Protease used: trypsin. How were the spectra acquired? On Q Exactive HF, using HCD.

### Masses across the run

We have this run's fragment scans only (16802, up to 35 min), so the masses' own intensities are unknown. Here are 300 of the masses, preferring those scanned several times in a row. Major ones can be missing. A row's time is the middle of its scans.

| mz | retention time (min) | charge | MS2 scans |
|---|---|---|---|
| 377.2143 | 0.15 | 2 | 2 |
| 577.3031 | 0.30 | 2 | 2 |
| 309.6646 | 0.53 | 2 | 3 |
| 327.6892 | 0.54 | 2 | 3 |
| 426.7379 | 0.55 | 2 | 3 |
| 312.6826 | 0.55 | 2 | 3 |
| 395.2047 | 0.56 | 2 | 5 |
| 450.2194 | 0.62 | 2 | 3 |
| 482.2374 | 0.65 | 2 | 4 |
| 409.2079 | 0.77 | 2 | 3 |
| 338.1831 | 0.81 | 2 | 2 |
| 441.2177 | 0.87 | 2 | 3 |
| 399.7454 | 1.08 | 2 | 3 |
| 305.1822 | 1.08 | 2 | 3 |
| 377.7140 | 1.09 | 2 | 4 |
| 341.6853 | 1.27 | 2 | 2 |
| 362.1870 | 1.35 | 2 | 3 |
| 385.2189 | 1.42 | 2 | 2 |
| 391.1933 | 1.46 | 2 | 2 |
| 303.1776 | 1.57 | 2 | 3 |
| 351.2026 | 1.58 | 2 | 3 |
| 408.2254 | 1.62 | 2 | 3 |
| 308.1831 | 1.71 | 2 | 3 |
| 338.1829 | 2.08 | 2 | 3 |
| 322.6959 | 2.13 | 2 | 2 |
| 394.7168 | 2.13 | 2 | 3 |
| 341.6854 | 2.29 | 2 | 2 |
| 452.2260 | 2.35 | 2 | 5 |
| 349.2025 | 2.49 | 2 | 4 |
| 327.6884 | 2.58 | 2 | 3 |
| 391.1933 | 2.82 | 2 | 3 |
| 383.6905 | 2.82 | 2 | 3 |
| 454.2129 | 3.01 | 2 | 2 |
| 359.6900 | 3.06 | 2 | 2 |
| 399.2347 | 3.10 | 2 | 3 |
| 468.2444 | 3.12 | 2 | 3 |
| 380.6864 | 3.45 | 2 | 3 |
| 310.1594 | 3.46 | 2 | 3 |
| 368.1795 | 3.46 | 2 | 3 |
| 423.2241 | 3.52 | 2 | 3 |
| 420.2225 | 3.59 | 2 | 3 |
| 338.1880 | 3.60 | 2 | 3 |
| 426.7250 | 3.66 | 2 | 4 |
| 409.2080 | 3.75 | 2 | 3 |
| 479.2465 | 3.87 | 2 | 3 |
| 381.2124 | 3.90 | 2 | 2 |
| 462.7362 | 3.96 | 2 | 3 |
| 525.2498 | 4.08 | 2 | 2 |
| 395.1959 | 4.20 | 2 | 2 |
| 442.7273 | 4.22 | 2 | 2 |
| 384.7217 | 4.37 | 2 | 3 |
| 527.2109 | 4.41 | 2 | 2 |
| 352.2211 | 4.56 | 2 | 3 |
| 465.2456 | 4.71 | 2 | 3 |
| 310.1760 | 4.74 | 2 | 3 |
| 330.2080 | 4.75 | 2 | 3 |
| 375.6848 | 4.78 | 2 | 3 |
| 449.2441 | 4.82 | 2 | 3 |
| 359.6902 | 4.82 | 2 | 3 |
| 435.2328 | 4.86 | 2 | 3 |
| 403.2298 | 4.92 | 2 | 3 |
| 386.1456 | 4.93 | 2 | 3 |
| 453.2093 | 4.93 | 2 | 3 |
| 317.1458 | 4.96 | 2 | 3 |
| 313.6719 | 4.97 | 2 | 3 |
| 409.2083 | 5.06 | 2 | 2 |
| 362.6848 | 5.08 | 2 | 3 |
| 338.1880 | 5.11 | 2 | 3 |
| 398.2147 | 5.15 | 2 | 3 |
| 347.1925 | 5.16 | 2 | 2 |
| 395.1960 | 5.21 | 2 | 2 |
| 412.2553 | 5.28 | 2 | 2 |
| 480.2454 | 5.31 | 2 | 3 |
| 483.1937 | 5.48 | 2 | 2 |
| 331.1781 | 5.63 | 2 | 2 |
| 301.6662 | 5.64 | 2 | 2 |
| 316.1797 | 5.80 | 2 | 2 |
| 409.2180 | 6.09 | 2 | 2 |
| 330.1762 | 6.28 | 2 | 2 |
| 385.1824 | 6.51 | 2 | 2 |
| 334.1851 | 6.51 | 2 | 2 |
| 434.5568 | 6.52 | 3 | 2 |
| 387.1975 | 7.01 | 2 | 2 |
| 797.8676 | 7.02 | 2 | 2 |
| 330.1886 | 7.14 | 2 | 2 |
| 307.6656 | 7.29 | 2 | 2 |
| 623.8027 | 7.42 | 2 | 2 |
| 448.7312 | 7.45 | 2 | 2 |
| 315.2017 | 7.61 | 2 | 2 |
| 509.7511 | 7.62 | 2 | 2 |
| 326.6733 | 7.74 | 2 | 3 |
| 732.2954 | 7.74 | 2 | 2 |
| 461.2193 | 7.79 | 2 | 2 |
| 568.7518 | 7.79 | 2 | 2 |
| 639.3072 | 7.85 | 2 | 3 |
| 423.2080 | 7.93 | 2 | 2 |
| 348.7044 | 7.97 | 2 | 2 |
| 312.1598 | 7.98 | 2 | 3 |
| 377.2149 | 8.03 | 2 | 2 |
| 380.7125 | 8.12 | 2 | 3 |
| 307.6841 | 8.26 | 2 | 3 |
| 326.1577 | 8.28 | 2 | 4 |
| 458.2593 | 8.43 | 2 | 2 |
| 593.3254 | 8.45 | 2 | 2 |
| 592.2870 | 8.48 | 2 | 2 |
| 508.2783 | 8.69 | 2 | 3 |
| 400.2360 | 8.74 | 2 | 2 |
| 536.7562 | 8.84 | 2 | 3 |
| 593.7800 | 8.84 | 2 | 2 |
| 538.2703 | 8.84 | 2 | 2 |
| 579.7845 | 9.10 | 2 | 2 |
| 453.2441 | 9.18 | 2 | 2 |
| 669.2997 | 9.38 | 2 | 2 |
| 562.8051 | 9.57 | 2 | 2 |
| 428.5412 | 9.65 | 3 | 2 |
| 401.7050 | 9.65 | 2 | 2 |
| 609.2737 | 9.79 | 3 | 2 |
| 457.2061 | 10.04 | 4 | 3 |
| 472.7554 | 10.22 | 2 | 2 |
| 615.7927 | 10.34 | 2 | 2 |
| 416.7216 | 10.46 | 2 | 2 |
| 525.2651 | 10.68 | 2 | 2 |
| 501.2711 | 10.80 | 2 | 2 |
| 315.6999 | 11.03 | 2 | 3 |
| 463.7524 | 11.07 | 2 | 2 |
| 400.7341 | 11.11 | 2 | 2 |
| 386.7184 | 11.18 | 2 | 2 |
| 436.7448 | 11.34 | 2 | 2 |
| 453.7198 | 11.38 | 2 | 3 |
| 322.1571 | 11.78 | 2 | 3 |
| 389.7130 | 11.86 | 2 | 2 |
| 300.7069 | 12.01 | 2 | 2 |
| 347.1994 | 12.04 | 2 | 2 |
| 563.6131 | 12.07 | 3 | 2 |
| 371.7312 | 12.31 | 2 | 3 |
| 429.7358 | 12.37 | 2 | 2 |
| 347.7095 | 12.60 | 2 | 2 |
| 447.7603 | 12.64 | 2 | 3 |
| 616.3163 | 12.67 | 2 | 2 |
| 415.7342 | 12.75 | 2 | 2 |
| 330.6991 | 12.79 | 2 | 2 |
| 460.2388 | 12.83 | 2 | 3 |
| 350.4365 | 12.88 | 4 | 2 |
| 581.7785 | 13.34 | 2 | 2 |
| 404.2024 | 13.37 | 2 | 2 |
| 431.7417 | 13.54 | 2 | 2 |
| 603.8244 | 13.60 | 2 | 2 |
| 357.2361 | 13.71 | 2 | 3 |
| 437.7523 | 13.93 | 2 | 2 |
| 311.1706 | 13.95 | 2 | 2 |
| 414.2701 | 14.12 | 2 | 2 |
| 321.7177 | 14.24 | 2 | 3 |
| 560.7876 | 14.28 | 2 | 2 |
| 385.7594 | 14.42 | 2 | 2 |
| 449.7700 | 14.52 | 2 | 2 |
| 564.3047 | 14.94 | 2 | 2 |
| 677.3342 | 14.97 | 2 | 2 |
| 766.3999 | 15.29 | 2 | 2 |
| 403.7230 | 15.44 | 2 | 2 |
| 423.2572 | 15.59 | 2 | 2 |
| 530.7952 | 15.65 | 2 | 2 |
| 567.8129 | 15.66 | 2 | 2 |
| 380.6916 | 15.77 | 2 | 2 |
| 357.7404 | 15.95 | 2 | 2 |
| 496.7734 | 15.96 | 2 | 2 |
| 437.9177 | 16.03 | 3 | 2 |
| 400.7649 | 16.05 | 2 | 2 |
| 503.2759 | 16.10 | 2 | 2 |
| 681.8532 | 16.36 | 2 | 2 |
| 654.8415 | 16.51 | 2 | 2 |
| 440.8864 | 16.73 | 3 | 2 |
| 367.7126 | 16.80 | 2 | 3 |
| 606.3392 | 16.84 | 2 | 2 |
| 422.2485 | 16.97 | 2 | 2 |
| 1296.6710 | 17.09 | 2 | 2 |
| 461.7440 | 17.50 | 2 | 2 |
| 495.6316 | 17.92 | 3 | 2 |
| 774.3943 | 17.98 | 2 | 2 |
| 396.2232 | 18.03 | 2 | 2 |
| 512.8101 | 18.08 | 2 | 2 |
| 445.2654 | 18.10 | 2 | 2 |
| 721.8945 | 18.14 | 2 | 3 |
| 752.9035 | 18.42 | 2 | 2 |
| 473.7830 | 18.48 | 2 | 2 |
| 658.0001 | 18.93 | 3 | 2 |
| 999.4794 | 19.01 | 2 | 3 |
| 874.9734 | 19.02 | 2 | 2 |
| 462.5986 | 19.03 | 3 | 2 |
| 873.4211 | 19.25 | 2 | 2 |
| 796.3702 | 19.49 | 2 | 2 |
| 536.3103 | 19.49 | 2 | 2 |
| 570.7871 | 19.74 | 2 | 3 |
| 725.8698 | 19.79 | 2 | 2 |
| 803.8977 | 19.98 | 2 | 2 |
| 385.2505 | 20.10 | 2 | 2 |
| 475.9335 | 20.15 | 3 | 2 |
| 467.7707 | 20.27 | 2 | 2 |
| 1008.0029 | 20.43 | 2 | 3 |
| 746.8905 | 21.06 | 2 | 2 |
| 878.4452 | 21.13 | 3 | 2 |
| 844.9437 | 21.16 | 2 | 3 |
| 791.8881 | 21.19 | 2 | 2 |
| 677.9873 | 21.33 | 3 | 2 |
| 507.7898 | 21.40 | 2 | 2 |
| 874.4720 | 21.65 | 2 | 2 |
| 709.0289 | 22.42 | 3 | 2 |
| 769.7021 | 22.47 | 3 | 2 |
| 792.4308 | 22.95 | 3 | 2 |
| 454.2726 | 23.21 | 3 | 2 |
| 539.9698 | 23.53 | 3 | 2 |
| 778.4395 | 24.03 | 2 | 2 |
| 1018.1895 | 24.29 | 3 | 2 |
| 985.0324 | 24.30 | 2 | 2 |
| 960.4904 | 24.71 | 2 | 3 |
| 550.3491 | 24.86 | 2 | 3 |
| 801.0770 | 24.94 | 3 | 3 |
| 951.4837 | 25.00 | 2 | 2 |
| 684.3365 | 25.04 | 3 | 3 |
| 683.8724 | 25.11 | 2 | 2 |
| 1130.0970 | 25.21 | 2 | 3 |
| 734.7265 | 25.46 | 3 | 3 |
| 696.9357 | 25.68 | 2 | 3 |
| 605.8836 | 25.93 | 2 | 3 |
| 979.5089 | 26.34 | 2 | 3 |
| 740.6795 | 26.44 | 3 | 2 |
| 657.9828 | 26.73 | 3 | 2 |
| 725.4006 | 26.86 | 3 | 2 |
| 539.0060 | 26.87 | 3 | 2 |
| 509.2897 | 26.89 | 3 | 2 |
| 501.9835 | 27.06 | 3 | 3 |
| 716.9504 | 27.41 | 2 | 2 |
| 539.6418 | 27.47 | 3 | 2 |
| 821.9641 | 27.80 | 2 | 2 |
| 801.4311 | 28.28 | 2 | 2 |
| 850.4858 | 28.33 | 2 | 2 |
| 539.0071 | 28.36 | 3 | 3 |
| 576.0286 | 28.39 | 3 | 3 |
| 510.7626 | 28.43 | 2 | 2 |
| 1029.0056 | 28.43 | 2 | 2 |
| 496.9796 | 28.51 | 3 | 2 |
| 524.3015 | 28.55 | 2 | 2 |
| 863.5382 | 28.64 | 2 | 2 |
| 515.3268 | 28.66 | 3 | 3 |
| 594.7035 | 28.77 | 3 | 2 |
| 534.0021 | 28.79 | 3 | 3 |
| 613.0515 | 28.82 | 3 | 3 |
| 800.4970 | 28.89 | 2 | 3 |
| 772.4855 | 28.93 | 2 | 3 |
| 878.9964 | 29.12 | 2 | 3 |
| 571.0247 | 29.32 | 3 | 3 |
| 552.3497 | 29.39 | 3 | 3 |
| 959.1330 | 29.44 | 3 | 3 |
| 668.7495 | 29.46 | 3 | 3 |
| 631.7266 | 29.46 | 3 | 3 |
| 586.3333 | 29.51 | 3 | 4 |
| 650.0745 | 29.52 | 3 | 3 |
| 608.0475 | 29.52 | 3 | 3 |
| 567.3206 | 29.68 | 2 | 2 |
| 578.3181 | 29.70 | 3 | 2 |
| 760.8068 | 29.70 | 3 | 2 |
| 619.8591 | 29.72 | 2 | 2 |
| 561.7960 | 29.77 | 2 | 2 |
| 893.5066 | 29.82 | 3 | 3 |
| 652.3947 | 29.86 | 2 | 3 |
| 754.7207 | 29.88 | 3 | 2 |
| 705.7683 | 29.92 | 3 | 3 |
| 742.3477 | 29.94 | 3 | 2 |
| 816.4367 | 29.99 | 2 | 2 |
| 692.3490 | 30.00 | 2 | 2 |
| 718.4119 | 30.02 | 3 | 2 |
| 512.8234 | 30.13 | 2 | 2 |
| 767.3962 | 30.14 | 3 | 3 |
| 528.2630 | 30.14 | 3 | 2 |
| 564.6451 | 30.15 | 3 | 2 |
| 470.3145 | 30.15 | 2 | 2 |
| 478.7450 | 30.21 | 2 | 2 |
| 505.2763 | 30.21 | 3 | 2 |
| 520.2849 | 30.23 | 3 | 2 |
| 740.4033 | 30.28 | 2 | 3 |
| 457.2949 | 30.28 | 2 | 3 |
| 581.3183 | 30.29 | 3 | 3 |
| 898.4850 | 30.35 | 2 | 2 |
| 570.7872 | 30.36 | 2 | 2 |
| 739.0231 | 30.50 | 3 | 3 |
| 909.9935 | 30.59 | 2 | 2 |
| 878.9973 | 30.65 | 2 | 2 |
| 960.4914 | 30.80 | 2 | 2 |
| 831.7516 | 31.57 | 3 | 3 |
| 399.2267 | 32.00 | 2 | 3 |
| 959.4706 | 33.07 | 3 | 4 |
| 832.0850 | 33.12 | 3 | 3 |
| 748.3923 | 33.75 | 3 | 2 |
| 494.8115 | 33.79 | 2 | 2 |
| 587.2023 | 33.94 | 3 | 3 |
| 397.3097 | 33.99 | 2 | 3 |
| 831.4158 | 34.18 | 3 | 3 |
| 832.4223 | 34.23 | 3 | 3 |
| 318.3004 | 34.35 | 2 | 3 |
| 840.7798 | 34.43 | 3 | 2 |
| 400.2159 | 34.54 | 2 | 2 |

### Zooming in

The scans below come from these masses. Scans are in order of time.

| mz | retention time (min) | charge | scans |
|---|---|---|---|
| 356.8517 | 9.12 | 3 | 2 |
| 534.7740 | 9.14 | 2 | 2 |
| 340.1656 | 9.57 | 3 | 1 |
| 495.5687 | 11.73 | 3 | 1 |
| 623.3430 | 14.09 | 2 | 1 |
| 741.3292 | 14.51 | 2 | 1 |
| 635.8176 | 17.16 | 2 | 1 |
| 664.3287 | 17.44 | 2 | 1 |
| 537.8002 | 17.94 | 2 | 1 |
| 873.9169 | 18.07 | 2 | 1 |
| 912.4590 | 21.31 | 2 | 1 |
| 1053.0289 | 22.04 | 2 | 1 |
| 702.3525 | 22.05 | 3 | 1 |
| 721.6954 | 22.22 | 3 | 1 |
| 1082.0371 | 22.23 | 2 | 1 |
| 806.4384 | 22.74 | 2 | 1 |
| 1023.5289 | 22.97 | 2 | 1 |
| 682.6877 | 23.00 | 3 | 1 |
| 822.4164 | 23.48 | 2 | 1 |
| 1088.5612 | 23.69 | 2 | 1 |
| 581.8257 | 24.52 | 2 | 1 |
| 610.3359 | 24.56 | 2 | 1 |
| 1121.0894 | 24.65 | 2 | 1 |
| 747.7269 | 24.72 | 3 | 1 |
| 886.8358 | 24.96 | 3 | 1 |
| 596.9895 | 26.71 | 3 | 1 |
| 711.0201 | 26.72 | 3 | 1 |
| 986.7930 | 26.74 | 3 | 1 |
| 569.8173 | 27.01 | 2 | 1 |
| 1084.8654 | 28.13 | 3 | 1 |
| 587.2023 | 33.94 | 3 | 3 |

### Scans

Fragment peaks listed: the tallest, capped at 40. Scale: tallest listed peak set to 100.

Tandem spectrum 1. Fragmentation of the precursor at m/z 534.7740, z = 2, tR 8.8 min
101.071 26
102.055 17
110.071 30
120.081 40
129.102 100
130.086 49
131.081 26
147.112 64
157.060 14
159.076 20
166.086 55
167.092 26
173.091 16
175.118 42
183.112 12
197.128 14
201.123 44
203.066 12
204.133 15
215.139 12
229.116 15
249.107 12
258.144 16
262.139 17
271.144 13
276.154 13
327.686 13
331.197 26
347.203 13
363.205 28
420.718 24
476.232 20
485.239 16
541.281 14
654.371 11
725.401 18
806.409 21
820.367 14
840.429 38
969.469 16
Best candidate: VEDALH[Carbamidomethyl]ATR
Match confidence: 0.90
Interpreted peaks:
m/z 102.055: imm(E)
m/z 110.071: imm(H)
m/z 175.118: y1+
m/z 201.123: a2+
m/z 229.116: b2+
m/z 262.139: y4-H2O++
m/z 271.144: y4++
m/z 327.686: y5++
m/z 347.203: y3+
m/z 363.205: y6++
m/z 420.718: y7++
m/z 476.232: y8-H2O++
m/z 485.239: y8++
m/z 541.281: y4+
m/z 654.371: y5+
m/z 725.401: y6+
m/z 840.429: y7+
m/z 969.469: y8+

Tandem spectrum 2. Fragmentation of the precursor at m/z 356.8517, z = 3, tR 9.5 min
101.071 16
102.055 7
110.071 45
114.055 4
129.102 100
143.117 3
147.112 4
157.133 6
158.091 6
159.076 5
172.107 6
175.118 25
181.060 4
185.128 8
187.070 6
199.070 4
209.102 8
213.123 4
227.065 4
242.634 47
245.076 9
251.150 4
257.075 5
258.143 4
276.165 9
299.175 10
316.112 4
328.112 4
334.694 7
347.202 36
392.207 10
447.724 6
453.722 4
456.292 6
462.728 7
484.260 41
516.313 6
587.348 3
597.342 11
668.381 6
Best candidate: [Carbamidomethyl]-VEDALHATR
Match confidence: 0.70
Interpreted peaks:
m/z 102.055: imm(E)
m/z 110.071: imm(H)
m/z 129.102: a1+
m/z 157.133: int AL-CO
m/z 158.091: y1-NH3+
m/z 159.076: int DA-CO
m/z 175.118: y1+
m/z 185.128: int AL
m/z 187.070: int DA
m/z 209.102: int HA
m/z 227.065: int ED-H2O
m/z 242.634: y4++
m/z 245.076: int ED
m/z 251.150: int LH
m/z 258.143: a2+
m/z 276.165: y2+
m/z 299.175: y5++
m/z 316.112: int EDA
m/z 334.694: y6++
m/z 347.202: y3+
m/z 392.207: y7++
m/z 484.260: y4+
m/z 597.342: y5+
m/z 668.381: y6+

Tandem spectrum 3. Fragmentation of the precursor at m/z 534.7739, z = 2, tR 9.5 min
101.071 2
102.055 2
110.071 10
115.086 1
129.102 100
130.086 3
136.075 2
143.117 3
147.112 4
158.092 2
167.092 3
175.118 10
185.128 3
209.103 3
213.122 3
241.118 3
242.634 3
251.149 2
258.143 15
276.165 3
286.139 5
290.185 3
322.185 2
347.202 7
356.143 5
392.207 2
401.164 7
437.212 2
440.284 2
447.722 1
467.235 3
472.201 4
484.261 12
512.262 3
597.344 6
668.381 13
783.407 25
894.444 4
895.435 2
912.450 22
Best candidate: [Carbamidomethyl]-VEDALHATR
Match confidence: 0.85
Interpreted peaks:
m/z 102.055: imm(E)
m/z 110.071: imm(H)
m/z 129.102: a1+
m/z 158.092: y1-NH3+
m/z 175.118: y1+
m/z 185.128: int AL
m/z 209.103: int HA
m/z 242.634: y4++
m/z 251.149: int LH
m/z 258.143: a2+
m/z 276.165: y2+
m/z 286.139: b2+
m/z 322.185: int ALH
m/z 347.202: y3+
m/z 392.207: y7++
m/z 401.164: b3+
m/z 437.212: int DALH
m/z 447.722: b8++
m/z 467.235: y4-NH3+
m/z 472.201: b4+
m/z 484.261: y4+
m/z 597.344: y5+
m/z 668.381: y6+
m/z 783.407: y7+
m/z 912.450: y8+

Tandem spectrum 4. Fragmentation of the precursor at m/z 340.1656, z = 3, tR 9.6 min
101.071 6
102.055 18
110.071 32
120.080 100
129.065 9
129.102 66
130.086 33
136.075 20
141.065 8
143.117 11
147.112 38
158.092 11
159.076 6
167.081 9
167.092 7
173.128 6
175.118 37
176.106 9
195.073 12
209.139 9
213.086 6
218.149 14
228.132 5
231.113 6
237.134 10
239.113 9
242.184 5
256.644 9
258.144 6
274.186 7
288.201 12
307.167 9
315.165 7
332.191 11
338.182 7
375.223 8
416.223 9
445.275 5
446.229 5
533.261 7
Best candidate: EEFTHVEK
Match confidence: 0.98
Interpreted peaks:
m/z 102.055: a1+
m/z 110.071: imm(H)
m/z 120.080: imm(F)
m/z 129.102: y1-H2O+
m/z 130.086: y1-NH3+
m/z 147.112: y1+
m/z 209.139: int HV-CO
m/z 237.134: int HV
m/z 239.113: int TH
m/z 256.644: y4++
m/z 258.144: y2-H2O+
m/z 307.167: y5++
m/z 338.182: int THV
m/z 375.223: y3+

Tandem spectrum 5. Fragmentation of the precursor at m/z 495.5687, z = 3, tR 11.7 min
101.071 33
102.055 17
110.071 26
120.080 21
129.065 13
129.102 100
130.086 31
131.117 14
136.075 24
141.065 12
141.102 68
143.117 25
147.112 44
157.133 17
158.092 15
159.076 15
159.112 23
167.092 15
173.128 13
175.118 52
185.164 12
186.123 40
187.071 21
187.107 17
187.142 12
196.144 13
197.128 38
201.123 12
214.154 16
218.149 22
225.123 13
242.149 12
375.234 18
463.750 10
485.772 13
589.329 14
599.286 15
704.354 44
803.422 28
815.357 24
Best candidate: IQGEELSEAEHSR
Match confidence: 0.90
Interpreted peaks:
m/z 101.071: imm(Q)
m/z 102.055: imm(E)
m/z 110.071: imm(H)
m/z 158.092: y1-NH3+
m/z 175.118: y1+
m/z 214.154: a2+
m/z 225.123: b2-NH3+
m/z 242.149: b2+
m/z 599.286: y5+
m/z 815.357: y7+

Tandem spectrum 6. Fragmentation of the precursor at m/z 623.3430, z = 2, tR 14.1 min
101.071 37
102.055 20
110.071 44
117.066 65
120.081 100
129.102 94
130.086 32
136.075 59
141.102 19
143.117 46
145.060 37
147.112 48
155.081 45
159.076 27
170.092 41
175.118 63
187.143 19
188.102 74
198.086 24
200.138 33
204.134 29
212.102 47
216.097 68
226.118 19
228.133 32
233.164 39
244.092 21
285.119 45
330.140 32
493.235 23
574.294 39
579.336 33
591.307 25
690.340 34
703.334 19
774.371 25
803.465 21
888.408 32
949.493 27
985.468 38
Best candidate: [Carbamidomethyl]-SAGGIVLTGSAAGK
Match confidence: 0.65
Interpreted peaks:
m/z 117.066: a1+
m/z 129.102: y1-H2O+
m/z 130.086: y1-NH3+
m/z 145.060: b1+
m/z 147.112: y1+
m/z 188.102: a2+
m/z 198.086: b2-H2O+
m/z 204.134: y2+
m/z 216.097: b2+
m/z 228.133: int GGI
m/z 330.140: b4+
m/z 591.307: y7+
m/z 803.465: y9+

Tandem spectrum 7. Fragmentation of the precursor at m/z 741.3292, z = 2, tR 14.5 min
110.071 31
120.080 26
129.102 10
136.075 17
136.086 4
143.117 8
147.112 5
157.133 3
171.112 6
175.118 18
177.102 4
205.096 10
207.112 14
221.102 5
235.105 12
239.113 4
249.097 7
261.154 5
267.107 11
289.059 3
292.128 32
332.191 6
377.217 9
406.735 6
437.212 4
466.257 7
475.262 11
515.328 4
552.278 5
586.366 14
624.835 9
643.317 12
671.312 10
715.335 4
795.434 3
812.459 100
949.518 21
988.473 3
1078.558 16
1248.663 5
Best candidate: FGSSDSSVYGYANK
Match confidence: 0.99
Interpreted peaks:
m/z 120.080: imm(F)
m/z 129.102: y1-H2O+
m/z 136.075: imm(Y)
m/z 147.112: y1+
m/z 177.102: a2+
m/z 205.096: b2+
m/z 261.154: y2+
m/z 292.128: b3+
m/z 332.191: y3+
m/z 552.278: y5+
m/z 715.335: y6+
m/z 988.473: y9+
Looks chimeric with: AYGIEHPEAGVALR/2 at m/z 741.89, with y1+ 175.118, b2+ 235.105, y5+ 515.328, y6+ 586.366, b6+ 671.312, y8+ 812.459, y9+ 949.518, y10+ 1078.558, y12+ 1248.663

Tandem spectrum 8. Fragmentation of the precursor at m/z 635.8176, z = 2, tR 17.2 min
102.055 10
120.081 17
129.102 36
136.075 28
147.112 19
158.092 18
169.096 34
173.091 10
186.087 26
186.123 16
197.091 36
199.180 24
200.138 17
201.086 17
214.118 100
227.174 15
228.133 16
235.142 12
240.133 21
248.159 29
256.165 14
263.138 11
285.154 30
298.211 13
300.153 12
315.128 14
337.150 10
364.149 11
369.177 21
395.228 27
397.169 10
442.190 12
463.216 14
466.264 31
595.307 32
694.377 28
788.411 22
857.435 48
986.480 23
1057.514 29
Best candidate: VNAEYVEAFTK
Match confidence: 0.99
Interpreted peaks:
m/z 102.055: imm(E)
m/z 120.081: imm(F)
m/z 129.102: y1-H2O+
m/z 136.075: imm(Y)
m/z 147.112: y1+
m/z 158.092: int NA-CO
m/z 173.091: int AE-CO
m/z 186.087: int NA
m/z 186.123: a2+
m/z 197.091: b2-NH3+
m/z 201.086: int AE
m/z 214.118: b2+
m/z 235.142: int YV-CO
m/z 248.159: y2+
m/z 263.138: int YV
m/z 285.154: b3+
m/z 300.153: int VEA
m/z 315.128: int NAE
m/z 364.149: int AEY
m/z 395.228: y3+
m/z 397.169: b4-NH3+
m/z 463.216: int AEYV
m/z 466.264: y4+
m/z 595.307: y5+
m/z 694.377: y6+
m/z 857.435: y7+
m/z 986.480: y8+
m/z 1057.514: y9+

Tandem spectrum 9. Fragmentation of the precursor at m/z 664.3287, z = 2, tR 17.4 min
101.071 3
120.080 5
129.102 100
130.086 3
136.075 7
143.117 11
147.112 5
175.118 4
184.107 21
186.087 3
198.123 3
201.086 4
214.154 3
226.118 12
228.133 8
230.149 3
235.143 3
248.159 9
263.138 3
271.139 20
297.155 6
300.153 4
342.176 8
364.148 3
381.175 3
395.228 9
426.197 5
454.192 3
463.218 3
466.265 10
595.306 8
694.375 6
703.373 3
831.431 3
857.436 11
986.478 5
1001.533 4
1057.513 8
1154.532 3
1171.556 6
Compared with scan 8, this peptide measures about 57.02 Da heavier. Shared peaks include that scan's y2+, y3+, y4+, y5+, y6+, y7+, y8+ and y9+. Moved by the same mass: that scan's b2+ to 271.139, b3+ to 342.176.
Best candidate: [Carbamidomethyl]-VNAEYVEAFTK
Match confidence: 0.85
Interpreted peaks:
m/z 120.080: imm(F)
m/z 129.102: a1+
m/z 130.086: y1-NH3+
m/z 136.075: imm(Y)
m/z 147.112: y1+
m/z 186.087: int NA
m/z 201.086: int AE
m/z 230.149: y2-H2O+
m/z 235.143: int YV-CO
m/z 248.159: y2+
m/z 263.138: int YV
m/z 271.139: b2+
m/z 300.153: int VEA
m/z 342.176: b3+
m/z 364.148: int AEY
m/z 395.228: y3+
m/z 454.192: b4-NH3+
m/z 463.218: int AEYV
m/z 466.265: y4+
m/z 595.306: y5+
m/z 694.375: y6+
m/z 857.436: y7+
m/z 986.478: y8+
m/z 1057.513: y9+
m/z 1154.532: y10-NH3+
m/z 1171.556: y10+

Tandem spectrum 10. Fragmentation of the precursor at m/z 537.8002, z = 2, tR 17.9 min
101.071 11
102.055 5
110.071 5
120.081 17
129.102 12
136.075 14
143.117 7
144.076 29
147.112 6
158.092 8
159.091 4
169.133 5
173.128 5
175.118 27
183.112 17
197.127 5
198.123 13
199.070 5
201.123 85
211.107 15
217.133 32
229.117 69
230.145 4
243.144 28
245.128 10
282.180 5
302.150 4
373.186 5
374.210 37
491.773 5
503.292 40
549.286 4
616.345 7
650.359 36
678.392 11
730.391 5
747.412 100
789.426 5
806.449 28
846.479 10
Best candidate: EVVPFGASLR
Match confidence: 0.99
Interpreted peaks:
m/z 102.055: a1+
m/z 120.081: imm(F)
m/z 158.092: y1-NH3+
m/z 169.133: int VP-CO
m/z 175.118: y1+
m/z 197.127: int VP
m/z 201.123: a2+
m/z 211.107: b2-H2O+
m/z 217.133: int PF-CO
m/z 229.117: b2+
m/z 243.144: y5-H2O++
m/z 245.128: int PF
m/z 302.150: int PFG
m/z 373.186: int PFGA
m/z 374.210: y7++
m/z 503.292: y5+
m/z 650.359: y6+
m/z 730.391: y7-NH3+
m/z 747.412: y7+
m/z 846.479: y8+

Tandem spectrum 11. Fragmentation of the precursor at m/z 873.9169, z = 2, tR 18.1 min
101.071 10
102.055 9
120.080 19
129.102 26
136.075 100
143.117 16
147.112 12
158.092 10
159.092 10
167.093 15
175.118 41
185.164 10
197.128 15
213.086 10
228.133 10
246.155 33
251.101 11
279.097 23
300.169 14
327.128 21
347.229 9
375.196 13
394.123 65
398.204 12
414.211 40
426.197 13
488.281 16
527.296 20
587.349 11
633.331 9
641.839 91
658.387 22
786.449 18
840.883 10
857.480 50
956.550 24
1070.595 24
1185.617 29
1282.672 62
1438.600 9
Best candidate: YDDAPN[Deamidated]NVAQAVIEAR
Match confidence: 0.98
Interpreted peaks:
m/z 101.071: imm(Q)
m/z 102.055: imm(E)
m/z 136.075: imm(Y)
m/z 158.092: y1-NH3+
m/z 175.118: y1+
m/z 213.086: int PN[Deamidated]
m/z 246.155: y2+
m/z 251.101: a2+
m/z 279.097: b2+
m/z 327.128: int PN[Deamidated]N
m/z 375.196: y3+
m/z 394.123: b3+
m/z 426.197: int PN[Deamidated]NV
m/z 488.281: y4+
m/z 587.349: y5+
m/z 633.331: y12-NH3++
m/z 641.839: y12++
m/z 658.387: y6+
m/z 786.449: y7+
m/z 857.480: y8+
m/z 956.550: y9+
m/z 1070.595: y10+
m/z 1185.617: y11+
m/z 1282.672: y12+

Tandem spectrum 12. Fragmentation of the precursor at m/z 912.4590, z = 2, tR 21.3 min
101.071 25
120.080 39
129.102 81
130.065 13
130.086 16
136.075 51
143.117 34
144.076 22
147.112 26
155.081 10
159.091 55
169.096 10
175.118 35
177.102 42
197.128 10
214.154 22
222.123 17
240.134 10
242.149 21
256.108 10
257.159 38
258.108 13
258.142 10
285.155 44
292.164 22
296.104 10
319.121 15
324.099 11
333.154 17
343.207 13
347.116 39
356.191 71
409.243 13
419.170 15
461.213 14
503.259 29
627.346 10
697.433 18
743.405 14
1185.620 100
Best candidate: no peptide assigned

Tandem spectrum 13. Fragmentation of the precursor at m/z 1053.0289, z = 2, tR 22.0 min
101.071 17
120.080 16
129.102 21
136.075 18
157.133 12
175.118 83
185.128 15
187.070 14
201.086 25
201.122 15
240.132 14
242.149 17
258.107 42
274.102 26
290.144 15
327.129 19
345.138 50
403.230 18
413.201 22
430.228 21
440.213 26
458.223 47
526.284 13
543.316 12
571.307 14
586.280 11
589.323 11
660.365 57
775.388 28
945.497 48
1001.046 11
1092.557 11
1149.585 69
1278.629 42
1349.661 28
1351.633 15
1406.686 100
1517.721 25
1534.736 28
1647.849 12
Best candidate: LSGEALQGAEGFGIDASVLDR
Match confidence: 0.99
Interpreted peaks:
m/z 101.071: imm(Q)
m/z 120.080: imm(F)
m/z 157.133: int AL-CO
m/z 175.118: y1+
m/z 185.128: int AL
m/z 187.070: int GE
m/z 201.086: int EA
m/z 201.122: b2+
m/z 240.132: b3-H2O+
m/z 242.149: int LQ
m/z 258.107: int GEA
m/z 274.102: int SGE
m/z 290.144: y2+
m/z 345.138: int SGEA
m/z 403.230: y3+
m/z 430.228: a5+
m/z 440.213: b5-H2O+
m/z 458.223: b5+
m/z 543.316: a6+
m/z 571.307: b6+
m/z 589.323: y5+
m/z 660.365: y6+
m/z 775.388: y7+
m/z 945.497: y9+
m/z 1092.557: y10+
m/z 1149.585: y11+
m/z 1278.629: y12+
m/z 1349.661: y13+
m/z 1406.686: y14+
m/z 1517.721: y15-NH3+
m/z 1534.736: y15+

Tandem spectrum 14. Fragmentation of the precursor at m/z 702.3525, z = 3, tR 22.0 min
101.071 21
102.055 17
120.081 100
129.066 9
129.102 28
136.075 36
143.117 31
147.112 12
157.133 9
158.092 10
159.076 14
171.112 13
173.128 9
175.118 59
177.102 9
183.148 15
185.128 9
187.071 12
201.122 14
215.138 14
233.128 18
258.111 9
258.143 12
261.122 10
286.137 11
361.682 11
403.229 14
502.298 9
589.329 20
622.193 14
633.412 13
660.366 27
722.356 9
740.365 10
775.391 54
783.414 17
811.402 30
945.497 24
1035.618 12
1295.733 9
Same neutral mass as scan 13, at another charge and at about the same time. The peaks in common include that scan's b2+, y1+, y3+, y5+, y6+, y7+ and y9+.
Best candidate: LSGEALQGAEGFGIDASVLDR
Match confidence: 0.90
Interpreted peaks:
m/z 101.071: imm(Q)
m/z 102.055: imm(E)
m/z 120.081: imm(F)
m/z 129.066: int GA
m/z 143.117: int GI-CO
m/z 157.133: int AL-CO
m/z 158.092: y1-NH3+
m/z 159.076: int AS
m/z 171.112: int GI
m/z 173.128: a2+
m/z 175.118: y1+
m/z 185.128: int AL
m/z 187.071: int GE
m/z 201.122: b2+
m/z 258.143: b3+
m/z 286.137: int GID
m/z 403.229: y3+
m/z 502.298: y4+
m/z 589.329: y5+
m/z 660.366: y6+
m/z 775.391: y7+
m/z 945.497: y9+

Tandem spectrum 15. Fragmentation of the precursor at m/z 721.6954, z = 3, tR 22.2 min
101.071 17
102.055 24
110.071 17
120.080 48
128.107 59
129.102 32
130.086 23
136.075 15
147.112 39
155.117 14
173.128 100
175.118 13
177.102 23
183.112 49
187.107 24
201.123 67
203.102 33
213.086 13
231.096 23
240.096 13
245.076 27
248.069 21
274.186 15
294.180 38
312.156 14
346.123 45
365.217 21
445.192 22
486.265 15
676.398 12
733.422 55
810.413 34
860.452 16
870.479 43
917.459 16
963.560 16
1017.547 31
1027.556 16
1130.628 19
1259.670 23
Best candidate: VTEDVSC[Carbamidomethyl]LELFHGPTLAFK
Match confidence: 0.99
Interpreted peaks:
m/z 102.055: imm(E)
m/z 110.071: imm(H)
m/z 120.080: imm(F)
m/z 129.102: y1-H2O+
m/z 130.086: y1-NH3+
m/z 147.112: y1+
m/z 173.128: a2+
m/z 183.112: y3++
m/z 187.107: int VS
m/z 201.123: b2+
m/z 203.102: int TE-CO
m/z 213.086: int TE-H2O
m/z 231.096: int TE
m/z 245.076: int ED
m/z 248.069: int SC[Carbamidomethyl]
m/z 294.180: y2+
m/z 312.156: b3-H2O+
m/z 346.123: int TED
m/z 365.217: y3+
m/z 445.192: b4+
m/z 676.398: y6+
m/z 733.422: y7+
m/z 810.413: y14++
m/z 870.479: y8+
m/z 917.459: y16++
m/z 1017.547: y9+
m/z 1130.628: y10+
m/z 1259.670: y11+

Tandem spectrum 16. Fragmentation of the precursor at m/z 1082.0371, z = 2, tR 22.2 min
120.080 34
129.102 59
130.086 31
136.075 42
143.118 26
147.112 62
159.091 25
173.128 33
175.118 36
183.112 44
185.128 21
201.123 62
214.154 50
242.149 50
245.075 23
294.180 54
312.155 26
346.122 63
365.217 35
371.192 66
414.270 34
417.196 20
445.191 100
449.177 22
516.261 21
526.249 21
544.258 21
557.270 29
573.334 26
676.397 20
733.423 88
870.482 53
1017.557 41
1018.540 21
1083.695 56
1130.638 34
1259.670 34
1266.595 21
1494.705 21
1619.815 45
Same neutral mass as scan 15, at another charge and at about the same time. Recurring here: scan 15's y2+, y3+, y6+, y7+, y8+, y9+, y10+ and y11+.
Best candidate: VTEDVSC[Carbamidomethyl]LELFHGPTLAFK
Match confidence: 0.99
Interpreted peaks:
m/z 120.080: imm(F)
m/z 129.102: y1-H2O+
m/z 130.086: y1-NH3+
m/z 147.112: y1+
m/z 173.128: a2+
m/z 183.112: b2-H2O+
m/z 185.128: int LA
m/z 201.123: b2+
m/z 245.075: int ED
m/z 294.180: y2+
m/z 312.155: b3-H2O+
m/z 346.122: int TED
m/z 365.217: y3+
m/z 417.196: a4+
m/z 445.191: b4+
m/z 516.261: a5+
m/z 526.249: b5-H2O+
m/z 544.258: b5+
m/z 676.397: y6+
m/z 733.423: y7+
m/z 870.482: y8+
m/z 1017.557: y9+
m/z 1130.638: y10+
m/z 1259.670: y11+
m/z 1619.815: y14+

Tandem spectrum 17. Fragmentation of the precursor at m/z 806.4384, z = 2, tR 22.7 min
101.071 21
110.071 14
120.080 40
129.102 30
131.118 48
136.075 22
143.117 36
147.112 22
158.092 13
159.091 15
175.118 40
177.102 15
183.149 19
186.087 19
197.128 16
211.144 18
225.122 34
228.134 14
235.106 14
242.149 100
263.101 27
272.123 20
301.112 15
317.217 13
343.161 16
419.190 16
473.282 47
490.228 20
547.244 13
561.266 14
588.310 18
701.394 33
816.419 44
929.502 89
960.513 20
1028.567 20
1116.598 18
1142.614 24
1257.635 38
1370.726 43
Best candidate: LQLDNVLDIDQGIR
Match confidence: 0.99
Interpreted peaks:
m/z 101.071: imm(Q)
m/z 158.092: y1-NH3+
m/z 175.118: y1+
m/z 186.087: int QG
m/z 225.122: b2-NH3+
m/z 242.149: b2+
m/z 301.112: int DQG
m/z 343.161: int LDN
m/z 473.282: y4+
m/z 588.310: y5+
m/z 701.394: y6+
m/z 816.419: y7+
m/z 929.502: y8+
m/z 1028.567: y9+
m/z 1142.614: y10+
m/z 1257.635: y11+
m/z 1370.726: y12+

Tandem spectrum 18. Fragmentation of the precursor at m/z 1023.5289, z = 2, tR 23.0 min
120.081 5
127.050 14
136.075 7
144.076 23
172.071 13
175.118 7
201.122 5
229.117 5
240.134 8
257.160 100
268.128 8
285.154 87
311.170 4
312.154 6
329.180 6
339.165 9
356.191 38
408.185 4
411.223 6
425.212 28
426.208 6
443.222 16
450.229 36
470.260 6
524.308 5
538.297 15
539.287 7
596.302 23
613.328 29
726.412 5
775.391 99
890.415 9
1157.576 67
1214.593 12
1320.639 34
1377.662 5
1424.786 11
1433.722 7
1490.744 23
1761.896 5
Best candidate: [Carbamidomethyl]-NIASLGIYPAVDPLDSTSR
Match confidence: 0.80
Interpreted peaks:
m/z 136.075: imm(Y)
m/z 144.076: a1+
m/z 172.071: b1+
m/z 175.118: y1+
m/z 201.122: int SL
m/z 229.117: int LD
m/z 257.160: a2+
m/z 268.128: b2-NH3+
m/z 285.154: b2+
m/z 312.154: int VDP
m/z 329.180: int ASLG
m/z 339.165: b3-NH3+
m/z 356.191: b3+
m/z 425.212: b4-H2O+
m/z 443.222: b4+
m/z 450.229: y4+
m/z 538.297: b5-H2O+
m/z 596.302: b6-NH3+
m/z 613.328: b6+
m/z 726.412: b7+
m/z 775.391: y7+
m/z 890.415: y8+
m/z 1157.576: y11+
m/z 1320.639: y12+
m/z 1433.722: y13+
m/z 1490.744: y14+
m/z 1761.896: y17+

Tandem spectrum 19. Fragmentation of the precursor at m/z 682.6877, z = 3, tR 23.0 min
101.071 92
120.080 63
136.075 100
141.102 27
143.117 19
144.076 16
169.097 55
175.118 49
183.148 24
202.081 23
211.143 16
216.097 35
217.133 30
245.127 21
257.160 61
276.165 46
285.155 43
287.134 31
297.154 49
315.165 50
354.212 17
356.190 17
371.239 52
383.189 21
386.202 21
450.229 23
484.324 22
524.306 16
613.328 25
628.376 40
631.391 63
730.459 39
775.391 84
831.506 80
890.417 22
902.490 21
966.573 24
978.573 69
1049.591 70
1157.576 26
Best candidate: [Carbamidomethyl]-NIASLGIYPAVDPLDSTSR
Match confidence: 0.35
Interpreted peaks:
m/z 136.075: imm(Y)
m/z 144.076: a1+
m/z 175.118: y1+
m/z 257.160: a2+
m/z 285.155: b2+
m/z 356.190: b3+
m/z 383.189: int PAVD
m/z 450.229: y4+
m/z 613.328: b6+
m/z 775.391: y7+
m/z 890.417: y8+
m/z 1157.576: y11+

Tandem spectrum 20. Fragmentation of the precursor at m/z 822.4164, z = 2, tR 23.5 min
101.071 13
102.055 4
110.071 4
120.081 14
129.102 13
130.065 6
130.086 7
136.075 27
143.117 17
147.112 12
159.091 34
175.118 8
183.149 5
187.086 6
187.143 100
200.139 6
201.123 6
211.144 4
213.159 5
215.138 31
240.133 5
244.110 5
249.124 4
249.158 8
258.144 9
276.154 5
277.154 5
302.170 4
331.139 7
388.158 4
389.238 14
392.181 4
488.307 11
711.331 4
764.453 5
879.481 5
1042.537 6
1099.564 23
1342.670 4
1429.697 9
Best candidate: TLSGWGYDYLVLEK
Match confidence: 0.99
Interpreted peaks:
m/z 102.055: imm(E)
m/z 129.102: y1-H2O+
m/z 130.086: y1-NH3+
m/z 136.075: imm(Y)
m/z 147.112: y1+
m/z 159.091: imm(W)
m/z 187.143: a2+
m/z 201.123: int LS
m/z 213.159: int LV
m/z 215.138: b2+
m/z 249.158: int YL-CO
m/z 258.144: y2-H2O+
m/z 276.154: y2+
m/z 277.154: int YL
m/z 302.170: b3+
m/z 331.139: int SGW
m/z 388.158: int SGWG
m/z 389.238: y3+
m/z 392.181: int DYL
m/z 488.307: y4+
m/z 764.453: y6+
m/z 879.481: y7+
m/z 1042.537: y8+
m/z 1099.564: y9+
m/z 1342.670: y11+
m/z 1429.697: y12+

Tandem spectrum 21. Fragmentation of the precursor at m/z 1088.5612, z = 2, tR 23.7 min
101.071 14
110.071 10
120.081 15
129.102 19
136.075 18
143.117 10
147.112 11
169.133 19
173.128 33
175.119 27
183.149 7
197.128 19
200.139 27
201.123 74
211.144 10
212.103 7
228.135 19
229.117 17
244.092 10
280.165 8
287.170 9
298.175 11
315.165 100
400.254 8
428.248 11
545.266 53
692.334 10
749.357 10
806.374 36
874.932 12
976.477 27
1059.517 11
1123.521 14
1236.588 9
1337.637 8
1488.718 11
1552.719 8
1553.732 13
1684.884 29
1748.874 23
Best candidate: SLNLPVTNTLM[Oxidation]GLGGFPGTDR
Match confidence: 0.90
Interpreted peaks:
m/z 120.081: imm(F)
m/z 169.133: int PV-CO
m/z 173.128: a2+
m/z 175.119: y1+
m/z 183.149: int LP-CO
m/z 197.128: int PV
m/z 200.139: int LN-CO
m/z 201.123: b2+
m/z 211.144: int LP
m/z 228.135: int LN
m/z 280.165: int PVT-H2O
m/z 287.170: a3+
m/z 298.175: int PVT
m/z 315.165: b3+
m/z 400.254: a4+
m/z 428.248: b4+
m/z 545.266: y5+
m/z 692.334: y6+
m/z 749.357: y7+
m/z 806.374: y8+
m/z 874.932: y17++
m/z 976.477: y10+
m/z 1059.517: y11-CH4SO+
m/z 1123.521: y11+
m/z 1236.588: y12+
m/z 1337.637: y13+
m/z 1552.719: y15+
m/z 1553.732: y15+ 13C
m/z 1748.874: y17+

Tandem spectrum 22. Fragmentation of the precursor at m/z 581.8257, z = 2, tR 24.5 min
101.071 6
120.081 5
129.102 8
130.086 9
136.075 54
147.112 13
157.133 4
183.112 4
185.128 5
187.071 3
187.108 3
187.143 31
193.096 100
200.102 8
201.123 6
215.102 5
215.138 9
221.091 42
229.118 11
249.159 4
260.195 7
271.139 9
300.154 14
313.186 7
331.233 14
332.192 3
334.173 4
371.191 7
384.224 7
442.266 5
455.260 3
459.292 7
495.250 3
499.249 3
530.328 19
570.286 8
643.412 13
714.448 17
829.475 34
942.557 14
Best candidate: GYLDALAQALK
Match confidence: 0.99
Interpreted peaks:
m/z 101.071: imm(Q)
m/z 129.102: y1-H2O+
m/z 130.086: y1-NH3+
m/z 136.075: imm(Y)
m/z 147.112: y1+
m/z 157.133: int AL-CO
m/z 185.128: int AL
m/z 187.071: int DA
m/z 193.096: a2+
m/z 200.102: int AQ
m/z 201.123: int LD-CO
m/z 221.091: b2+
m/z 229.118: int LD
m/z 260.195: y2+
m/z 271.139: int AQA
m/z 300.154: int LDA
m/z 313.186: int LAQ
m/z 331.233: y3+
m/z 334.173: b3+
m/z 371.191: int DALA
m/z 384.224: int ALAQ
m/z 442.266: y4-NH3+
m/z 459.292: y4+
m/z 530.328: y5+
m/z 643.412: y6+
m/z 714.448: y7+
m/z 829.475: y8+
m/z 942.557: y9+

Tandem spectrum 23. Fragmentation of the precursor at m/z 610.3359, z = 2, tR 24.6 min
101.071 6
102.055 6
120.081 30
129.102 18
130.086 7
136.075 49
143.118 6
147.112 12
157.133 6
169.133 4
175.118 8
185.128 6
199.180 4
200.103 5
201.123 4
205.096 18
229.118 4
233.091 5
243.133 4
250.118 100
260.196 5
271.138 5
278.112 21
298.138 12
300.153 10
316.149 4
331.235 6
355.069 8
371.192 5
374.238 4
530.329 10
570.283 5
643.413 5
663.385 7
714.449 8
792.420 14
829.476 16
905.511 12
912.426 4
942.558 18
Compared with scan 22, this peptide measures about 57.02 Da heavier. Recurring here: scan 22's y1+, y2+, y3+, y5+, y6+, y7+, y8+ and y9+. Moved by the same mass: that scan's b2+ to 278.112.
Best candidate: [Carbamidomethyl]-GYLDALAQALK
Match confidence: 0.65
Interpreted peaks:
m/z 101.071: imm(Q)
m/z 129.102: y1-H2O+
m/z 130.086: y1-NH3+
m/z 136.075: imm(Y)
m/z 147.112: y1+
m/z 157.133: int AL-CO
m/z 185.128: int AL
m/z 200.103: int AQ
m/z 201.123: int LD-CO
m/z 229.118: int LD
m/z 250.118: a2+
m/z 260.196: y2+
m/z 271.138: int AQA
m/z 278.112: b2+
m/z 300.153: int LDA
m/z 331.235: y3+
m/z 371.192: int DALA
m/z 530.329: y5+
m/z 643.413: y6+
m/z 714.449: y7+
m/z 829.476: y8+
m/z 942.558: y9+

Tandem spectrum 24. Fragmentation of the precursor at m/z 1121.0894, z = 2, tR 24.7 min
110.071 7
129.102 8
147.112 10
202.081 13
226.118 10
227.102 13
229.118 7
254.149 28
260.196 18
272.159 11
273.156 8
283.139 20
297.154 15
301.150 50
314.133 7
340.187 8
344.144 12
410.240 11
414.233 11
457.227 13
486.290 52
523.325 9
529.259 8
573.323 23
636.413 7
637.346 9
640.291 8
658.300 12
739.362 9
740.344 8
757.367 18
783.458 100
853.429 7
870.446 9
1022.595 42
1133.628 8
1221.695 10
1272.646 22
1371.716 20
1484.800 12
Best candidate: NSVIDEVIVC[Carbamidomethyl]DTIPLSPEIK
Match confidence: 0.99
Interpreted peaks:
m/z 129.102: y1-H2O+
m/z 147.112: y1+
m/z 202.081: b2+
m/z 227.102: int PE
m/z 229.118: int ID
m/z 260.196: y2+
m/z 273.156: a3+
m/z 283.139: b3-H2O+
m/z 301.150: b3+
m/z 314.133: int SPE
m/z 340.187: int PEI
m/z 344.144: int DEV
m/z 414.233: b4+
m/z 457.227: int VIDE
m/z 486.290: y4+
m/z 529.259: b5+
m/z 573.323: y5+
m/z 640.291: b6-H2O+
m/z 658.300: b6+
m/z 739.362: b7-H2O+
m/z 740.344: b7-NH3+
m/z 757.367: b7+
m/z 783.458: y7+
m/z 853.429: b8-NH3+
m/z 870.446: b8+
m/z 1272.646: y11+
m/z 1371.716: y12+
m/z 1484.800: y13+

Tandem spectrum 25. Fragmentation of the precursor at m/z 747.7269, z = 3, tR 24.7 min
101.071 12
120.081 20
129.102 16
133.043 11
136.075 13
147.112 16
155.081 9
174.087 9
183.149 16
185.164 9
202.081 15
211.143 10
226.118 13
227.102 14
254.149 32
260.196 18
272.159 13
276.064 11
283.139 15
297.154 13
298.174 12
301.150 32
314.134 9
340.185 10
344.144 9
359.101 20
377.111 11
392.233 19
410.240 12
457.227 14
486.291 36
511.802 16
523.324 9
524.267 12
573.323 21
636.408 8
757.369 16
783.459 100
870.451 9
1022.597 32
The same neutral mass as scan 24, in a different charge state and at about the same time. Recurring here: that scan's b3+, b7+, b8+, y1+, y2+, y4+, y5+ and y7+.
Best candidate: NSVIDEVIVC[Carbamidomethyl]DTIPLSPEIK
Match confidence: 0.90
Interpreted peaks:
m/z 129.102: y1-H2O+
m/z 133.043: imm(C(cam))
m/z 147.112: y1+
m/z 174.087: a2+
m/z 183.149: int IP-CO
m/z 202.081: b2+
m/z 211.143: int IP
m/z 227.102: int PE
m/z 260.196: y2+
m/z 276.064: int C[Carbamidomethyl]D
m/z 283.139: b3-H2O+
m/z 298.174: int PLS
m/z 301.150: b3+
m/z 314.134: int SPE
m/z 340.185: int PEI
m/z 344.144: int DEV
m/z 359.101: int C[Carbamidomethyl]DT-H2O
m/z 377.111: int C[Carbamidomethyl]DT
m/z 392.233: y7++
m/z 457.227: int VIDE
m/z 486.291: y4+
m/z 524.267: int PLSPE
m/z 573.323: y5+
m/z 757.369: b7+
m/z 783.459: y7+
m/z 870.451: b8+

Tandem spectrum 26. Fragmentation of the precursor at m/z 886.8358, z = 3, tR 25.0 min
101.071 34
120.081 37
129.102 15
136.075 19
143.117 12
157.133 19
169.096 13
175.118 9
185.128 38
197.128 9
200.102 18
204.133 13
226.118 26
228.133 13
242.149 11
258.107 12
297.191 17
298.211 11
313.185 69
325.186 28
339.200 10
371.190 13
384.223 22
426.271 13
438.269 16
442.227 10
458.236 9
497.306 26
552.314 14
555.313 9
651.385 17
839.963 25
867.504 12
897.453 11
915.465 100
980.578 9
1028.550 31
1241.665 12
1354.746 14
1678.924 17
Best candidate: IAQLAIEAGIPAGVLNVLPGYGHTVGK
Match confidence: 0.90
Interpreted peaks:
m/z 101.071: imm(Q)
m/z 129.102: y1-H2O+
m/z 136.075: imm(Y)
m/z 157.133: a2+
m/z 169.096: int PA
m/z 185.128: b2+
m/z 200.102: int AQ
m/z 204.133: y2+
m/z 226.118: int PAG
m/z 228.133: int LN
m/z 242.149: int QL
m/z 258.107: int EAG
m/z 298.211: int LAI
m/z 313.185: b3+
m/z 325.186: int PAGV
m/z 339.200: int AGIP
m/z 371.190: int IEAG
m/z 384.223: int AQLA
m/z 426.271: b4+
m/z 438.269: int PAGVL
m/z 458.236: y9++
m/z 497.306: b5+
m/z 552.314: int PAGVLN
m/z 555.313: y11-H2O++
m/z 839.963: y17++
m/z 897.453: y9-H2O+
m/z 915.465: y9+
m/z 980.578: b10+
m/z 1028.550: y10+
m/z 1241.665: y12+
m/z 1354.746: y13+
m/z 1678.924: y17+

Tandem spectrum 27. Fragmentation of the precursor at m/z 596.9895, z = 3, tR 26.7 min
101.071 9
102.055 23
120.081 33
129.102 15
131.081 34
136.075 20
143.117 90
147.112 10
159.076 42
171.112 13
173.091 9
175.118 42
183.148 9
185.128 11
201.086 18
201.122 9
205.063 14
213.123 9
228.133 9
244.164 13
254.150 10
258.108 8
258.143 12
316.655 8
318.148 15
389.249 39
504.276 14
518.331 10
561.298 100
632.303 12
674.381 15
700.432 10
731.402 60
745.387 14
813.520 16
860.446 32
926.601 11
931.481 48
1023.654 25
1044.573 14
Best candidate: SAVGLGM[Oxidation]LLAEGIGDTIR
Match confidence: 0.99
Interpreted peaks:
m/z 102.055: imm(E)
m/z 131.081: a2+
m/z 143.117: int AV-CO
m/z 159.076: b2+
m/z 171.112: int AV
m/z 173.091: int AE-CO
m/z 175.118: y1+
m/z 185.128: int LA
m/z 201.086: int AE
m/z 205.063: int GM[Oxidation]
m/z 228.133: int AVG
m/z 258.108: int AEG
m/z 258.143: b3+
m/z 318.148: int LGM[Oxidation]
m/z 389.249: y3+
m/z 504.276: y4+
m/z 561.298: y5+
m/z 632.303: b7+
m/z 674.381: y6+
m/z 731.402: y7+
m/z 745.387: b8+
m/z 860.446: y8+
m/z 931.481: y9+
m/z 1044.573: y10+

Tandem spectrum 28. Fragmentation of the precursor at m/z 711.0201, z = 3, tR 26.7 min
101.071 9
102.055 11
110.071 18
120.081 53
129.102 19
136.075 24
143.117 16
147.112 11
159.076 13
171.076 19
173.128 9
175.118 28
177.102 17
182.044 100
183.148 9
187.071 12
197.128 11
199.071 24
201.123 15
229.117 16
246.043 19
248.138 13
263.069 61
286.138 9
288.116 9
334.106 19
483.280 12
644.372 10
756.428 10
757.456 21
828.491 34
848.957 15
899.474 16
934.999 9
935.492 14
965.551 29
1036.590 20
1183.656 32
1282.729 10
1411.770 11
Best candidate: DM[Oxidation]ATGEVEVFAHALEIINR
Match confidence: 0.99
Interpreted peaks:
m/z 102.055: imm(E)
m/z 110.071: imm(H)
m/z 120.081: imm(F)
m/z 159.076: int TG
m/z 175.118: y1+
m/z 187.071: int GE
m/z 199.071: b2-CH4SO+
m/z 201.123: int EV-CO
m/z 229.117: int EV
m/z 263.069: b2+
m/z 286.138: int GEV
m/z 334.106: b3+
m/z 483.280: y8++
m/z 644.372: y5+
m/z 757.456: y6+
m/z 828.491: y7+
m/z 848.957: y15++
m/z 899.474: y16++
m/z 934.999: y17++
m/z 965.551: y8+
m/z 1036.590: y9+
m/z 1183.656: y10+
m/z 1282.729: y11+
m/z 1411.770: y12+

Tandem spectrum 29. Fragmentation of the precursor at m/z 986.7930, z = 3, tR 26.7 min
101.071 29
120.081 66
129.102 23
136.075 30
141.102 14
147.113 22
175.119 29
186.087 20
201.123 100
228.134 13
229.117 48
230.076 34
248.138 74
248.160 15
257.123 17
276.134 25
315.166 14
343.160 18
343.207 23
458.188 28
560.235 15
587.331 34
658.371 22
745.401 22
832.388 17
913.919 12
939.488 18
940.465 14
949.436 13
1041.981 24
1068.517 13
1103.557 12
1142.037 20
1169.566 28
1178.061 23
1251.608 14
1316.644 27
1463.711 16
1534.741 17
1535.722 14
Best candidate: DLNDFATVNAAYEAFFTEH[Carbamidomethyl]SAPFPAR
Match confidence: 0.90
Interpreted peaks:
m/z 120.081: imm(F)
m/z 136.075: imm(Y)
m/z 175.119: y1+
m/z 186.087: int NA
m/z 201.123: a2+
m/z 228.134: int LN
m/z 229.117: b2+
m/z 230.076: int ND
m/z 257.123: int NAA
m/z 315.166: a3+
m/z 343.160: b3+
m/z 343.207: y3+
m/z 458.188: b4+
m/z 587.331: y5+
m/z 658.371: y6+
m/z 745.401: y7+
m/z 832.388: y14++
m/z 913.919: y15++
m/z 939.488: y8+
m/z 949.436: y16++
m/z 1041.981: y18++
m/z 1068.517: y9+
m/z 1142.037: y20++
m/z 1169.566: y10+
m/z 1316.644: y11+
m/z 1463.711: y12+
m/z 1534.741: y13+

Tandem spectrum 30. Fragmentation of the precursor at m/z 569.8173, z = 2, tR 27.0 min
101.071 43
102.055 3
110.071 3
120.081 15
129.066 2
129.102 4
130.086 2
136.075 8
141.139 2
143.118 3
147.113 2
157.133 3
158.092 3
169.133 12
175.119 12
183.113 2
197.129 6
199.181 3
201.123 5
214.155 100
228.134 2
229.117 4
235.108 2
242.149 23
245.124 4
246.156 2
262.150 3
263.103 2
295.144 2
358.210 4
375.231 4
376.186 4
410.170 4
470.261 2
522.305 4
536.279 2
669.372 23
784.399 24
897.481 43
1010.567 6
Best candidate: [Carbamidomethyl]-ALLDFFLSR
Match confidence: 0.85
Interpreted peaks:
m/z 101.071: a1+
m/z 120.081: imm(F)
m/z 129.066: b1+
m/z 158.092: y1-NH3+
m/z 175.119: y1+
m/z 183.113: int LS-H2O
m/z 201.123: int LS
m/z 214.155: a2+
m/z 229.117: int LD
m/z 235.108: int DF-CO
m/z 242.149: b2+
m/z 245.124: y2-NH3+
m/z 262.150: y2+
m/z 263.103: int DF
m/z 295.144: int FF
m/z 358.210: y3-NH3+
m/z 375.231: y3+
m/z 376.186: int LDF
m/z 410.170: int DFF
m/z 470.261: b4+
m/z 522.305: y4+
m/z 669.372: y5+
m/z 784.399: y6+
m/z 897.481: y7+
m/z 1010.567: y8+

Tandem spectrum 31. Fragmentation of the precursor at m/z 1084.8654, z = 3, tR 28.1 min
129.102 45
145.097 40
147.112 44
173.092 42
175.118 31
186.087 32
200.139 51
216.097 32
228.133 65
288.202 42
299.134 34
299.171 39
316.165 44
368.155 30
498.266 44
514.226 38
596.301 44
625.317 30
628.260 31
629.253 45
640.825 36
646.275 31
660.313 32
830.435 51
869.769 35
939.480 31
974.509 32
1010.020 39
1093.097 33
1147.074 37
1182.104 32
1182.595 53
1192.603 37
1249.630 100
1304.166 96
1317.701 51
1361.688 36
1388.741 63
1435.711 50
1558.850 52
Best candidate: TAGSSGANPFAC[Carbamidomethyl]IAAGIASLWGPAH[Carbamidomethyl]GGANEAALK
Match confidence: 0.40
Interpreted peaks:
m/z 129.102: y1-H2O+
m/z 145.097: a2+
m/z 147.112: y1+
m/z 173.092: b2+
m/z 186.087: int AN
m/z 216.097: int AGS
m/z 299.134: b4-H2O+
m/z 316.165: int PFA
m/z 514.226: b7-H2O+
m/z 625.317: y13++
m/z 628.260: b8-H2O+
m/z 629.253: b8-NH3+
m/z 646.275: b8+
m/z 660.313: int PFAC[Carbamidomethyl]IA
m/z 830.435: y9+
m/z 974.509: y20++
m/z 1010.020: y21++
m/z 1182.104: y24++
m/z 1182.595: y24++ 13C
m/z 1192.603: y12+
m/z 1249.630: y13+
m/z 1304.166: y26++
m/z 1435.711: y14+

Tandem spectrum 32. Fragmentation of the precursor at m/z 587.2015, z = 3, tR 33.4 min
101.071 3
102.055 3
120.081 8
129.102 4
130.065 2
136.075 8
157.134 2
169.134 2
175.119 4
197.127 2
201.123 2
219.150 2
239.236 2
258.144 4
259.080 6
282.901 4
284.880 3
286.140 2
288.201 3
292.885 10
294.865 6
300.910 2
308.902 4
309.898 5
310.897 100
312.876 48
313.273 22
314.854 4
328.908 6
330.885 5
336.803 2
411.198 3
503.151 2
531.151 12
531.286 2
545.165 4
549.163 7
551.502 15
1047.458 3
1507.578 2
Best candidate: none found

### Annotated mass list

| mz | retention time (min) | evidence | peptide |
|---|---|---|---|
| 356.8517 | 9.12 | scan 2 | [Carbamidomethyl]-VEDALHATR (uncertain) |
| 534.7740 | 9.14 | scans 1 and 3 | VEDALH[Carbamidomethyl]ATR |
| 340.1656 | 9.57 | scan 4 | EEFTHVEK |
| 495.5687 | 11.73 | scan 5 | IQGEELSEAEHSR |
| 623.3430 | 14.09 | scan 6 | [Carbamidomethyl]-SAGGIVLTGSAAGK (uncertain) |
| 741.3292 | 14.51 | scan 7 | FGSSDSSVYGYANK |
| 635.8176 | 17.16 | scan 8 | VNAEYVEAFTK |
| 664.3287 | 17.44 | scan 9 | [Carbamidomethyl]-VNAEYVEAFTK |
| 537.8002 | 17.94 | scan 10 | EVVPFGASLR |
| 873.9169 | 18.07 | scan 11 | YDDAPN[Deamidated]NVAQAVIEAR |
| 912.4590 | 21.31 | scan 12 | not assigned |
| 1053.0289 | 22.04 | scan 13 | LSGEALQGAEGFGIDASVLDR |
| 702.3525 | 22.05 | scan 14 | LSGEALQGAEGFGIDASVLDR |
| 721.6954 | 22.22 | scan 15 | VTEDVSC[Carbamidomethyl]LELFHGPTLAFK |
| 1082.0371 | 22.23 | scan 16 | VTEDVSC[Carbamidomethyl]LELFHGPTLAFK |
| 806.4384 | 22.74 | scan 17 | LQLDNVLDIDQGIR |
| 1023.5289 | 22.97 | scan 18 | [Carbamidomethyl]-NIASLGIYPAVDPLDSTSR (uncertain) |
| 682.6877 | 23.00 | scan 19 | [Carbamidomethyl]-NIASLGIYPAVDPLDSTSR (only a guess) |
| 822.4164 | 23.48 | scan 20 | TLSGWGYDYLVLEK |
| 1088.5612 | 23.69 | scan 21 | SLNLPVTNTLM[Oxidation]GLGGFPGTDR |
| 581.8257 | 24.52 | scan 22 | GYLDALAQALK |
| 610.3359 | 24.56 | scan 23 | [Carbamidomethyl]-GYLDALAQALK (uncertain) |
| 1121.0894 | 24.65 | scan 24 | NSVIDEVIVC[Carbamidomethyl]DTIPLSPEIK |
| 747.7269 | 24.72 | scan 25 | NSVIDEVIVC[Carbamidomethyl]DTIPLSPEIK |
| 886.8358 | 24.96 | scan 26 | IAQLAIEAGIPAGVLNVLPGYGHTVGK |
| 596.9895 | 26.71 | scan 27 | SAVGLGM[Oxidation]LLAEGIGDTIR |
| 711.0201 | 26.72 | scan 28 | DM[Oxidation]ATGEVEVFAHALEIINR |
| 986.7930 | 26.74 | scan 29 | DLNDFATVNAAYEAFFTEH[Carbamidomethyl]SAPFPAR |
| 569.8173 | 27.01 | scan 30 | [Carbamidomethyl]-ALLDFFLSR |
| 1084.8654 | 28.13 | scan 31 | TAGSSGANPFAC[Carbamidomethyl]IAAGIASLWGPAH[Carbamidomethyl]GGANEAALK (only a guess) |
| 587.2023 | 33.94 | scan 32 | not assigned |